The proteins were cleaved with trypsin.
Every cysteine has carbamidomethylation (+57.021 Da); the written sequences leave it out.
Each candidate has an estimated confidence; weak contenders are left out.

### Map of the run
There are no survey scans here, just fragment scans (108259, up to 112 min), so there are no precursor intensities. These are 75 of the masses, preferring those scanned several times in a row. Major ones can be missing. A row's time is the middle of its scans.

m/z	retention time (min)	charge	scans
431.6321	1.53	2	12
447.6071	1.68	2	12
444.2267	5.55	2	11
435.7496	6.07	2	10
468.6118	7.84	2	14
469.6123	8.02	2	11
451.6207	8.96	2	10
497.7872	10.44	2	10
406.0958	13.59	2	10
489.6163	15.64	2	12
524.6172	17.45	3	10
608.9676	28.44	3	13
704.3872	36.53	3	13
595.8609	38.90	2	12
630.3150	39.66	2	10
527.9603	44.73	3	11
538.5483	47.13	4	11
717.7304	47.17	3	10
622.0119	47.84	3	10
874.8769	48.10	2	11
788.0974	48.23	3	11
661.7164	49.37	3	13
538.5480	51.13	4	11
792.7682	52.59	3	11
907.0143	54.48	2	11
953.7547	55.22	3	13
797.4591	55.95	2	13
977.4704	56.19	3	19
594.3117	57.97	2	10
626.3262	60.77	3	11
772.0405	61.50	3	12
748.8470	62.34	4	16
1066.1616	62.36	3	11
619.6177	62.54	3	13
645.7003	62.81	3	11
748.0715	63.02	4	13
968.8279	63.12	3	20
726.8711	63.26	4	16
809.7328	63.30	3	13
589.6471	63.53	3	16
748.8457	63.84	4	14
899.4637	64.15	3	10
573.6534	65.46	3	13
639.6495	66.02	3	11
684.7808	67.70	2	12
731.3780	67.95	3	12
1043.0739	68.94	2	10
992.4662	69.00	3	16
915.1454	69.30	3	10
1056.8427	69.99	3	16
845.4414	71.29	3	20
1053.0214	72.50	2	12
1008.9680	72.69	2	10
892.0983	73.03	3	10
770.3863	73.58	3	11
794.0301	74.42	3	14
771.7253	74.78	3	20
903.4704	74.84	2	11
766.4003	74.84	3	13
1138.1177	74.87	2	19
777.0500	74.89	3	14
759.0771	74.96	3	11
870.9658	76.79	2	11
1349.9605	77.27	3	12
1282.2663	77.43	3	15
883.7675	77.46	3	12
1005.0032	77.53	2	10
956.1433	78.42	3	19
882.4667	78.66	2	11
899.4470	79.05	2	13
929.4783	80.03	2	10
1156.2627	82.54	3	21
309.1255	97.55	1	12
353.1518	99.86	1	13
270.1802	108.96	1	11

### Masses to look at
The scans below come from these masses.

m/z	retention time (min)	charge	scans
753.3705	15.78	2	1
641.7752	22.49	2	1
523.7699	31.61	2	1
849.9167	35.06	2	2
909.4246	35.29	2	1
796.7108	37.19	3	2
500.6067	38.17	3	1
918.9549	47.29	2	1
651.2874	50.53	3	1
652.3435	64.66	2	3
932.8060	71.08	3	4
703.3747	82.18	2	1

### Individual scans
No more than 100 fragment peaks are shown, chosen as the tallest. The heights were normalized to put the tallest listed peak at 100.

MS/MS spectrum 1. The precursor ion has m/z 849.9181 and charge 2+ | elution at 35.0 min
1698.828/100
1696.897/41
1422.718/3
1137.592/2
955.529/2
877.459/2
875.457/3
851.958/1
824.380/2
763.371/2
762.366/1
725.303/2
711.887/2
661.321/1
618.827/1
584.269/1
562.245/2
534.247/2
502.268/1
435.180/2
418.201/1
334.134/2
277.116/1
Identified fragments: 277.116 (b2+) | 334.134 (b3+) | 418.201 (y4+) | 534.247 (a5+) | 562.245 (b5+) | 618.827 (y11++) | 661.321 (y6+) | 725.303 (b6+) | 762.366 (y7+) | 824.380 (b7+) | 875.457 (y8+) | 1137.592 (y10+) | 1422.718 (y13+) | 1698.828 (precursor+)
Rank 1: FEGEVYVLTKDEGGR
Reliability: 90%
Other possibilities: nothing close

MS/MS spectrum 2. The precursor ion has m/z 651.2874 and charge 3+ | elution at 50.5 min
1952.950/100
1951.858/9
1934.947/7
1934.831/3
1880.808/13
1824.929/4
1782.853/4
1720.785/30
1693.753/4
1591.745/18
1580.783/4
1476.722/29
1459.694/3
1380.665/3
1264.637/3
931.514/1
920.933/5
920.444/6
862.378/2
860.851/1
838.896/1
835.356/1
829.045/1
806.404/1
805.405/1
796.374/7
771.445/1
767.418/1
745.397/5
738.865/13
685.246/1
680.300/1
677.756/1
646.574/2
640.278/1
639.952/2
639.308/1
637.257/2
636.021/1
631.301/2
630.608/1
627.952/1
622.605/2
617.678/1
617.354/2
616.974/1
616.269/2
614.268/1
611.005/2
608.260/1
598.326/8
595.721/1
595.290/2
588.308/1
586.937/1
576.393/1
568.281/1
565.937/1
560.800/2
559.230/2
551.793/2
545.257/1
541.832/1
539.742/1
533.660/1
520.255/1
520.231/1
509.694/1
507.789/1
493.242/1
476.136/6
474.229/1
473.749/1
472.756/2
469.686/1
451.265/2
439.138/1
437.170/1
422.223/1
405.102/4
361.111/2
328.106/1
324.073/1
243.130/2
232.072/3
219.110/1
Identified fragments: 232.072 (b2+) | 361.111 (b3+) | 405.102 (int CED) | 437.170 (b8++) | 451.265 (y3+) | 476.136 (b4+) | 509.694 (b9-H2O++) | 595.721 (b11-NH3++) | 598.326 (y4+) | 677.756 (b12++) | 738.865 (y12++) | 745.397 (y5+) | 796.374 (y13++) | 1264.637 (y10+) | 1459.694 (y12-NH3+) | 1476.722 (y12+) | 1591.745 (y13+) | 1720.785 (y14+) | 1880.808 (y15+) | 1951.858 (precursor+)
Rank 1: ACEDPDGKYGNFFYLR
Reliability: 99%
Other possibilities: nothing close

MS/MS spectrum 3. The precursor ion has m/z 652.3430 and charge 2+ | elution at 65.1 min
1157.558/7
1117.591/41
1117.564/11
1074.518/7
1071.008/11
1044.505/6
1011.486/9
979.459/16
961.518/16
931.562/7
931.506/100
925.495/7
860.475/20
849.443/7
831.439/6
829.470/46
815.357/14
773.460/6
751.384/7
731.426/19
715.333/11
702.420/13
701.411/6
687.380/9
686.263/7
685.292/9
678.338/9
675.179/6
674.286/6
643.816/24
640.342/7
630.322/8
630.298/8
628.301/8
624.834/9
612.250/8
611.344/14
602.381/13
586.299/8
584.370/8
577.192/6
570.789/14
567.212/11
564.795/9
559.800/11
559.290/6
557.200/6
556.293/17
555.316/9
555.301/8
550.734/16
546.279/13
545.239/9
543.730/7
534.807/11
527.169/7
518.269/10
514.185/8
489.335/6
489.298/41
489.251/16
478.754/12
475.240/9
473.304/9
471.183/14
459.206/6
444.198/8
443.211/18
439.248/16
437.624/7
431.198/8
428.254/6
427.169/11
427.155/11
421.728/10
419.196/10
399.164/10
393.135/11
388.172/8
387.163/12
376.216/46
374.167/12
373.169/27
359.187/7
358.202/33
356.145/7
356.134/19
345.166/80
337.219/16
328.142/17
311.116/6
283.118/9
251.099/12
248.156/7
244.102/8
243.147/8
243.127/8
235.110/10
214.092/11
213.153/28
Identified fragments: 248.156 (y2+) | 345.166 (a2+) | 358.202 (y3-H2O+) | 359.187 (y3-NH3+) | 373.169 (b2+) | 376.216 (y3+) | 387.163 (int WAE) | 421.728 (y7-H2O++) | 443.211 (int AEEI) | 444.198 (b3+) | 489.298 (y4+) | 559.290 (y9++) | 584.370 (y5-H2O+) | 602.381 (y5+) | 643.816 (precursor-NH3++) | 731.426 (y6+) | 815.357 (b6+) | 860.475 (y7+) | 931.506 (y8+) | 1117.591 (y9+) | 1157.558 (b9+)
Rank 1: WWAEEILQTK
Reliability: 90%
Other possibilities: nothing close

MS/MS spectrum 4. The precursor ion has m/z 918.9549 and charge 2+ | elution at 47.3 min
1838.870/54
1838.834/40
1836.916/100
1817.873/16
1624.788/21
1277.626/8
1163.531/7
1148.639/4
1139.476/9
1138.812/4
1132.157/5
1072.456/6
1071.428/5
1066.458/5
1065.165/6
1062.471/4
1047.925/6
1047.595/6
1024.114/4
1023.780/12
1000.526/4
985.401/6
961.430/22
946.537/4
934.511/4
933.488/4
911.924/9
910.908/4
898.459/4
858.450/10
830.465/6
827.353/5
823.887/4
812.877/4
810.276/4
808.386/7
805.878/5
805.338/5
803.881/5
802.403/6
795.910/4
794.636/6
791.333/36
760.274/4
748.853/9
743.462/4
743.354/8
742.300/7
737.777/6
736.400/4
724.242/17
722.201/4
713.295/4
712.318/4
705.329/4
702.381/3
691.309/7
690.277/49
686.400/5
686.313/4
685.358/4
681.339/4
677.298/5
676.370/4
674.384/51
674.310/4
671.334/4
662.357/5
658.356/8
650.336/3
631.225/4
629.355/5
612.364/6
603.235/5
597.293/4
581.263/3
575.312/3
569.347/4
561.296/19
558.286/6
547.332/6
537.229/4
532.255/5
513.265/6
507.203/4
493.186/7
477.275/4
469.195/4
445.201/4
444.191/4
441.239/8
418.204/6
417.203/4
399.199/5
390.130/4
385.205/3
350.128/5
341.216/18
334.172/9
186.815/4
Identified fragments: 334.172 (int YGI) | 341.216 (b3+) | 561.296 (b5+) | 674.384 (b6+) | 690.277 (y5+) | 748.853 (y13++) | 791.333 (y6+) | 803.881 (y14-H2O++) | 812.877 (y14++) | 858.450 (b8-H2O+) | 933.488 (b9+) | 961.430 (y8+) | 1062.471 (y9+) | 1163.531 (y10+) | 1624.788 (y14+)
Rank 1: LVQYGITTGLTPECER
Reliability: 99%
Other possibilities: nothing close

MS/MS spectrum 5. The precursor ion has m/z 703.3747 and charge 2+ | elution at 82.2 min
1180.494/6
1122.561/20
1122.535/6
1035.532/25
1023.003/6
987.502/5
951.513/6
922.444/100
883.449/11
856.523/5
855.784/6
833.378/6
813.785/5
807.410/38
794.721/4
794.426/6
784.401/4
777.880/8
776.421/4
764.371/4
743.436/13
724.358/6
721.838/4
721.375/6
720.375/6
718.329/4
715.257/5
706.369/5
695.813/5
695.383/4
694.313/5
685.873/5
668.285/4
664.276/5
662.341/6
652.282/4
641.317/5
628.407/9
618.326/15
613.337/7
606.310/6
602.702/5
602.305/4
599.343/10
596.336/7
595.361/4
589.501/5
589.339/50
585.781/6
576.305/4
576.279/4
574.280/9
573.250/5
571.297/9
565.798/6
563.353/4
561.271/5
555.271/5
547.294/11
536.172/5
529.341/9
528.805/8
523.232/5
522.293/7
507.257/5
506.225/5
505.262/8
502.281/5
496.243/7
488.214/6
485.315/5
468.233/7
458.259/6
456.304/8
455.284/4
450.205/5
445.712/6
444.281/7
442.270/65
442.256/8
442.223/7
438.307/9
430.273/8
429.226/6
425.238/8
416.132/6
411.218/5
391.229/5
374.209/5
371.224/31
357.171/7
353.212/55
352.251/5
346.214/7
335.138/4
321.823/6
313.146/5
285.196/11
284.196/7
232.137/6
Identified fragments: 232.137 (y2+) | 284.196 (b3+) | 353.212 (b4-H2O+) | 371.224 (b4+) | 442.270 (y4+) | 589.339 (y5+) | 599.343 (b6+) | 618.326 (y11++) | 720.375 (y6+) | 807.410 (y7+) | 922.444 (y8+) | 1035.532 (y9+) | 1122.561 (y10+)
Rank 1: GILSLDSMFPIGR
Reliability: 50%
Other possibilities: GILSIDSMFPIGR (prob. 50%)
The I/L forms fit the peaks equally well.

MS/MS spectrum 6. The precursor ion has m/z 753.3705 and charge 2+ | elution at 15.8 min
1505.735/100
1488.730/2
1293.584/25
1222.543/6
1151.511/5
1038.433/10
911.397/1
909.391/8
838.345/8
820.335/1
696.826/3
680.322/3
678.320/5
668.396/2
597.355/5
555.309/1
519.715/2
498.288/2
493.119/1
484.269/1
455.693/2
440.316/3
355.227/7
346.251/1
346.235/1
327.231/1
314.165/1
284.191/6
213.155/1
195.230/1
Identified fragments: 213.155 (b2+) | 284.191 (b3+) | 346.251 (y3+) | 355.227 (b4+) | 519.715 (y9++) | 597.355 (b6+) | 668.396 (b7+) | 678.320 (y6+) | 680.322 (b13++) | 696.826 (y13++) | 820.335 (y7-H2O+) | 838.345 (y7+) | 909.391 (y8+) | 1038.433 (y9+) | 1151.511 (y10+) | 1222.543 (y11+) | 1293.584 (y12+) | 1505.735 (precursor+)
Rank 1: LVAALEACGCDKAK
Reliability: 99%
Other possibilities: nothing close

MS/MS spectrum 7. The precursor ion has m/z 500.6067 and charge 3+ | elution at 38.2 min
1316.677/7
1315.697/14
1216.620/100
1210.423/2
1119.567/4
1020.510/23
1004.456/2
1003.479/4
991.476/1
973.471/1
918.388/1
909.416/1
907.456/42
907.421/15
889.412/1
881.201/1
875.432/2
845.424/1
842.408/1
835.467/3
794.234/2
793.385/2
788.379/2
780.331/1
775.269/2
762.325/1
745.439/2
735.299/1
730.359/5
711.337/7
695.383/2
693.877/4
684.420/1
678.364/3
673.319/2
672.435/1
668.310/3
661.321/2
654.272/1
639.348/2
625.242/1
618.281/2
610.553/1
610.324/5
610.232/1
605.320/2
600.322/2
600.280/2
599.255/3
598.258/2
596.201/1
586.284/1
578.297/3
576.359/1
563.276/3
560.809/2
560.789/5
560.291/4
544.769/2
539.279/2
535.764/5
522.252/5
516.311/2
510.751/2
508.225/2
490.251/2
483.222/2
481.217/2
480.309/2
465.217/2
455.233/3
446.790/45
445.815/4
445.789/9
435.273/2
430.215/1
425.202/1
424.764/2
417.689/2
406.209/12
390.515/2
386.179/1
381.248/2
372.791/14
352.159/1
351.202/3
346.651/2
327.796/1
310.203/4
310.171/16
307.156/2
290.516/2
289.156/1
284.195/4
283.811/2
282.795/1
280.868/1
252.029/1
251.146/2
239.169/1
Identified fragments: 284.195 (b3+) | 310.171 (y2+) | 381.248 (b4+) | 386.179 (int NDR) | 425.202 (y3+) | 480.309 (b5+) | 510.751 (y8++) | 522.252 (y4+) | 539.279 (int PVIND) | 560.291 (y9++) | 560.789 (y9++ 13C) | 661.321 (y5-NH3+) | 678.364 (y5+) | 693.877 (y12++) | 695.383 (int PVINDR) | 793.385 (y6+) | 889.412 (y7-H2O+) | 907.421 (y7+) | 1003.479 (y8-NH3+) | 1020.510 (y8+) | 1119.567 (y9+) | 1216.620 (y10+) | 1315.697 (y11+)
Rank 1: LAVPVINDRPDYK
Reliability: 99%
Other possibilities: nothing close

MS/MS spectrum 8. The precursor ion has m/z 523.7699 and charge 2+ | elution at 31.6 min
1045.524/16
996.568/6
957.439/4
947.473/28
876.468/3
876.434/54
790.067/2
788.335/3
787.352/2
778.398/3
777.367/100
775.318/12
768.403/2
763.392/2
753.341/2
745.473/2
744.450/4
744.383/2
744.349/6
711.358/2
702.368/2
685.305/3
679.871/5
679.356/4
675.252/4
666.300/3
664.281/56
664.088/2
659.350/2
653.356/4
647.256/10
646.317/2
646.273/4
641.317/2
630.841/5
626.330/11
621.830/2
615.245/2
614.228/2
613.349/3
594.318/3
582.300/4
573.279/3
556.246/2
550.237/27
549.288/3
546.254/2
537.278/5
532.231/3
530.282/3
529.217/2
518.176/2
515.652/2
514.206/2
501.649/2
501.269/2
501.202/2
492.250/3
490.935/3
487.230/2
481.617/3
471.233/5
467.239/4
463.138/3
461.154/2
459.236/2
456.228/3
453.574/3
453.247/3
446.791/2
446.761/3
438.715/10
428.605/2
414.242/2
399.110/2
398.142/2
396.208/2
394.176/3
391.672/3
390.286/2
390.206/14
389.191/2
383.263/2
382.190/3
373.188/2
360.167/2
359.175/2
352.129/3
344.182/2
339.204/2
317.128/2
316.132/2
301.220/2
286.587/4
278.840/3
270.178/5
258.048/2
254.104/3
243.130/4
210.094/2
Identified fragments: 270.178 (b3+) | 373.188 (y3-NH3+) | 383.263 (b4+) | 389.191 (y6++) | 390.206 (y3+) | 438.715 (y7++) | 461.154 (int NCW) | 487.230 (int VLNC) | 518.176 (int NCWG) | 532.231 (y4-H2O+) | 550.237 (y4+) | 647.256 (y5-NH3+) | 664.281 (y5+) | 777.367 (y6+) | 876.434 (y7+) | 947.473 (y8+)
Rank 1: VAVLNCWGK
Reliability: 90%
Other possibilities: nothing close

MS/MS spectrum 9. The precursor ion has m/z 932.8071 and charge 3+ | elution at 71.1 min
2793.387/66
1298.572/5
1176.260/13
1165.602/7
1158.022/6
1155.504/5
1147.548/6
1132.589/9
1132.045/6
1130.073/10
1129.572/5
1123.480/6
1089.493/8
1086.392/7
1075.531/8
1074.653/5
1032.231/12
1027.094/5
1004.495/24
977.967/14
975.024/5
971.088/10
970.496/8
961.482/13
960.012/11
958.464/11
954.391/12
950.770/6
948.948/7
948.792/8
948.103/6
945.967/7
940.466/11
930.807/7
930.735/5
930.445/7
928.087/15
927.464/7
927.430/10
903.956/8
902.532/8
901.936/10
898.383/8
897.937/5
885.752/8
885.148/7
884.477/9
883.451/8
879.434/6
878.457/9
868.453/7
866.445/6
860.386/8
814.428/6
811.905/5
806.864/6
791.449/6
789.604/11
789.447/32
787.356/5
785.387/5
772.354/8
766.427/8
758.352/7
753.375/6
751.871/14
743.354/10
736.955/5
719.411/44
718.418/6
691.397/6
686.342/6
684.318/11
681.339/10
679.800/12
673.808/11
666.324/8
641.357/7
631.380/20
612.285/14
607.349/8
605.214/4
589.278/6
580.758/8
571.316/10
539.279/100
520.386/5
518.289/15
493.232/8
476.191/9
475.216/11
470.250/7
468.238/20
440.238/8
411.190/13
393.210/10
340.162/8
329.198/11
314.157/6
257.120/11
Identified fragments: 340.162 (int PGAN) | 468.238 (b5+) | 518.289 (y5+) | 539.279 (b6+) | 631.380 (y6+) | 718.418 (y7+) | 789.447 (y8+) | 902.532 (y9+) | 958.464 (b11-NH3+) | 960.012 (y19++) | 1129.572 (y23++) | 1130.073 (y23++ 13C)
Rank 1: AGEPLAPGANPSYGAEQNGLLASLNSVAK
Reliability: 90%
Other possibilities: nothing close

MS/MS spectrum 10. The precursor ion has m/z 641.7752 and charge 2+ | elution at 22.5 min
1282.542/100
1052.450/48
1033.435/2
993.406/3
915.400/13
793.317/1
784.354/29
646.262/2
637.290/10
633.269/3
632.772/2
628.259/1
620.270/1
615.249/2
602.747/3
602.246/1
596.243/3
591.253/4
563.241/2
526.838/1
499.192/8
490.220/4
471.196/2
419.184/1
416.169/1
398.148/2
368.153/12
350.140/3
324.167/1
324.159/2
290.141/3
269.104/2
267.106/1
Identified fragments: 267.106 (int EH) | 269.104 (int HM) | 350.140 (b3-H2O+) | 368.153 (b3+) | 398.148 (int EHM) | 416.169 (int HMF) | 471.196 (a4+) | 490.220 (y4+) | 499.192 (b4+) | 563.241 (int HMFF) | 591.253 (y9++) | 620.270 (y5-NH3+) | 632.772 (precursor-H2O++) | 633.269 (precursor-NH3++) | 637.290 (y5+) | 646.262 (b5+) | 784.354 (y6+) | 793.317 (b6+) | 915.400 (y7+) | 1052.450 (y8+) | 1282.542 (precursor+)
Rank 1: TEHMFFDEAR
Reliability: 99%
Other possibilities: nothing close

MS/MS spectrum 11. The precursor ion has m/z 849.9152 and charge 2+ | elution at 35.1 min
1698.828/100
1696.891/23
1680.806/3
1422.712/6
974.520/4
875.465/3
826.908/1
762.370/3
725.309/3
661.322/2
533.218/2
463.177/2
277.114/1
The same precursor as scan 1 and at about the same time. Shared peaks include that scan's b2+, b6+, y6+, y7+ and y13+.
Identified fragments: 277.114 (b2+) | 463.177 (b4+) | 661.322 (y6+) | 725.309 (b6+) | 762.370 (y7+) | 974.520 (y9+) | 1422.712 (y13+) | 1698.828 (precursor+)
Rank 1: FEGEVYVLTKDEGGR
Reliability: 90%
Other possibilities: nothing close

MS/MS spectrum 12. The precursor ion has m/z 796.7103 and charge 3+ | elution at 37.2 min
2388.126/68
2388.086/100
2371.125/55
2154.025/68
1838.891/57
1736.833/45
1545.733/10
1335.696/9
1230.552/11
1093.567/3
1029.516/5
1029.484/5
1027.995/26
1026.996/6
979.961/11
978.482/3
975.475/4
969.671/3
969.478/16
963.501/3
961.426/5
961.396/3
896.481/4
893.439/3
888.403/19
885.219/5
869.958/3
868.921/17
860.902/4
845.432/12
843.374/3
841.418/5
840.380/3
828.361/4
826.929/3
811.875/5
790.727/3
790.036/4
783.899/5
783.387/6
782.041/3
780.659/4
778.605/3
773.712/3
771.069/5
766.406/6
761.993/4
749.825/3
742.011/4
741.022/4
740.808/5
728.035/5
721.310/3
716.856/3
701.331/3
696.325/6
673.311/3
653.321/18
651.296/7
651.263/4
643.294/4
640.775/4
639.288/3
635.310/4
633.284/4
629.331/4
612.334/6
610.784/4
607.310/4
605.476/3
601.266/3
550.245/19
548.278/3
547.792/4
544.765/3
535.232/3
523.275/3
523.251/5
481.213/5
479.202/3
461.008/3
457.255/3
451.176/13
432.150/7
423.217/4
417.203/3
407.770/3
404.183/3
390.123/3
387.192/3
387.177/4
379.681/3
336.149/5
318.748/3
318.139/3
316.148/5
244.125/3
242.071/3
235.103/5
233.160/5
Identified fragments: 235.103 (b2+) | 316.148 (int TDV) | 318.139 (b3-H2O+) | 336.149 (b3+) | 451.176 (b4+) | 550.245 (b5+) | 633.284 (b6-H2O+) | 635.310 (y7-H2O+) | 639.288 (b12-H2O++) | 651.296 (b6+) | 653.321 (y7+) | 766.406 (y8+) | 783.387 (y15++) | 811.875 (b15++) | 860.902 (y17-NH3++) | 888.403 (b17-NH3++) | 969.478 (y19++) | 1026.996 (y20++) | 1093.567 (y11+) | 1335.696 (y13+) | 1838.891 (y18+) | 2154.025 (y21+) | 2388.126 (precursor+)
Rank 1: AYTDVTGDTENKPMVIGGGTYAK
Reliability: 90%
Other possibilities: nothing close

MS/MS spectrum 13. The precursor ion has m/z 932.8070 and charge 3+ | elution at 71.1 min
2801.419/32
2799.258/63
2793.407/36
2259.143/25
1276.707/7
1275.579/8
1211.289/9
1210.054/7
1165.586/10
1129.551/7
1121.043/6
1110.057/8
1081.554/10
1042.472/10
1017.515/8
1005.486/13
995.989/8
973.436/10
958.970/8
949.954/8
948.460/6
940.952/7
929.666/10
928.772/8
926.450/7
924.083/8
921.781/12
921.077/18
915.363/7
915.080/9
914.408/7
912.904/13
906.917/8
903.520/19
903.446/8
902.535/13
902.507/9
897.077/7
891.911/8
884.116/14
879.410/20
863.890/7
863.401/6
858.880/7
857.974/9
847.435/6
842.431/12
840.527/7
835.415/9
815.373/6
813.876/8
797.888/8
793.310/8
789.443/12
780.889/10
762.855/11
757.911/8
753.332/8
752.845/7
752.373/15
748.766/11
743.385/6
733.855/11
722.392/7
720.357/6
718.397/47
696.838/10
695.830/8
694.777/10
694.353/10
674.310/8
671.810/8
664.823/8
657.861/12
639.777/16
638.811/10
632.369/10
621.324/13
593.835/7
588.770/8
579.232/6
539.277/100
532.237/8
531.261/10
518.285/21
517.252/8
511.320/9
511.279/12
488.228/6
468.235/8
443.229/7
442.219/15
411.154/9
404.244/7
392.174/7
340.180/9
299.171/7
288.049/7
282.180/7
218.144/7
The same precursor as scan 9 and at about the same time. Shared peaks include scan 9's b5+, b6+, y5+, y8+, y9+ and y23++.
Identified fragments: 218.144 (y2+) | 282.180 (int PLA) | 340.180 (int EPL) | 404.244 (y4+) | 468.235 (b5+) | 511.279 (a6+) | 518.285 (y5+) | 539.277 (b6+) | 593.835 (y12++) | 657.861 (y13++) | 718.397 (y7+) | 722.392 (y14++) | 757.911 (y15++) | 789.443 (y8+) | 902.535 (y9+) | 1121.043 (y23-NH3++) | 1129.551 (y23++)
Rank 1: AGEPLAPGANPSYGAEQNGLLASLNSVAK
Reliability: 90%
Other possibilities: nothing close

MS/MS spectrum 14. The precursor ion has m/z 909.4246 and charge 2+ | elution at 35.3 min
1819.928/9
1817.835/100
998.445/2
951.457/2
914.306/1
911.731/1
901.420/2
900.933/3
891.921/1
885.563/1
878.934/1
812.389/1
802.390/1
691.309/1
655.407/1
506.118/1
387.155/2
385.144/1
Identified fragments: none made
Rank 1: none found

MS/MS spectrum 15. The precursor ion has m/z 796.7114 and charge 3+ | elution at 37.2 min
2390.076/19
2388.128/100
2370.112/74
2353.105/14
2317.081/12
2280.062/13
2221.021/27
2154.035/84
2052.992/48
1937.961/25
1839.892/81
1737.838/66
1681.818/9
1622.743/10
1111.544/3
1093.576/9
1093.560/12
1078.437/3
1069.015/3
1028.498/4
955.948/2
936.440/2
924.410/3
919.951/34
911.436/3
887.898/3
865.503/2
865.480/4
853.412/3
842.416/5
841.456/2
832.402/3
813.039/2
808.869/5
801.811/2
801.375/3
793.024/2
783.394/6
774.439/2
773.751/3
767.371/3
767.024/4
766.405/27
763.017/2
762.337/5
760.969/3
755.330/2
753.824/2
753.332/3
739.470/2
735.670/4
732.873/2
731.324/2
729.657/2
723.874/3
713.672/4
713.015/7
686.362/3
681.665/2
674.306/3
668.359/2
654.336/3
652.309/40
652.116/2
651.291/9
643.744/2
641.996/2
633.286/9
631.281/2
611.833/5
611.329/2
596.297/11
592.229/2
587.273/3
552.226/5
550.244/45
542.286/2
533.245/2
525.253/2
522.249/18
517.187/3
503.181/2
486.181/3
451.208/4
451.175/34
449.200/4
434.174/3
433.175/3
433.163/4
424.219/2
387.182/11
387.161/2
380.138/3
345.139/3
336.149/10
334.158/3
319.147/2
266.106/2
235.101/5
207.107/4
Same precursor as scan 12 and at about the same time. The peaks in common include scan 12's b3+, b4+, b5+, b6+, y8+, y11+, y15++ and y21+.
Identified fragments: 336.149 (b3+) | 345.139 (int TEN) | 433.175 (b4-H2O+) | 451.175 (b4+) | 522.249 (y5-NH3+) | 550.244 (b5+) | 596.297 (y6+) | 611.329 (y12++) | 633.286 (b6-H2O+) | 651.291 (b6+) | 668.359 (y13++) | 723.874 (y14-H2O++) | 732.873 (y14++) | 753.332 (b14-H2O++) | 753.824 (b14-NH3++) | 762.337 (b14++) | 766.405 (y8+) | 783.394 (y15++) | 832.402 (y16-NH3++) | 865.480 (y9+) | 887.898 (b17-H2O++) | 911.436 (y18-NH3++) | 919.951 (y18++) | 924.410 (b9+) | 1069.015 (y21-NH3++) | 1093.576 (y11+) | 1622.743 (b15+) | 1737.838 (y17+) | 1937.961 (y19+) | 2052.992 (y20+) | 2154.035 (y21+) | 2317.081 (y22+) | 2388.128 (precursor+)
Rank 1: AYTDVTGDTENKPMVIGGGTYAK
Reliability: 99%
Other possibilities: nothing close

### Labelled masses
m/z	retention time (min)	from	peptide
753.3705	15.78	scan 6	LVAALEACGCDKAK
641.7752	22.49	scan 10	TEHMFFDEAR
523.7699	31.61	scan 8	VAVLNCWGK
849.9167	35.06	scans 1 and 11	FEGEVYVLTKDEGGR
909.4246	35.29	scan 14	no label
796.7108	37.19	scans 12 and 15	AYTDVTGDTENKPMVIGGGTYAK
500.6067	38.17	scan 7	LAVPVINDRPDYK
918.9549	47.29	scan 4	LVQYGITTGLTPECER
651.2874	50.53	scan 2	ACEDPDGKYGNFFYLR
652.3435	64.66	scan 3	WWAEEILQTK
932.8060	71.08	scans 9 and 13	AGEPLAPGANPSYGAEQNGLLASLNSVAK
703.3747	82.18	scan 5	GILSLDSMFPIGR (I or L uncertain)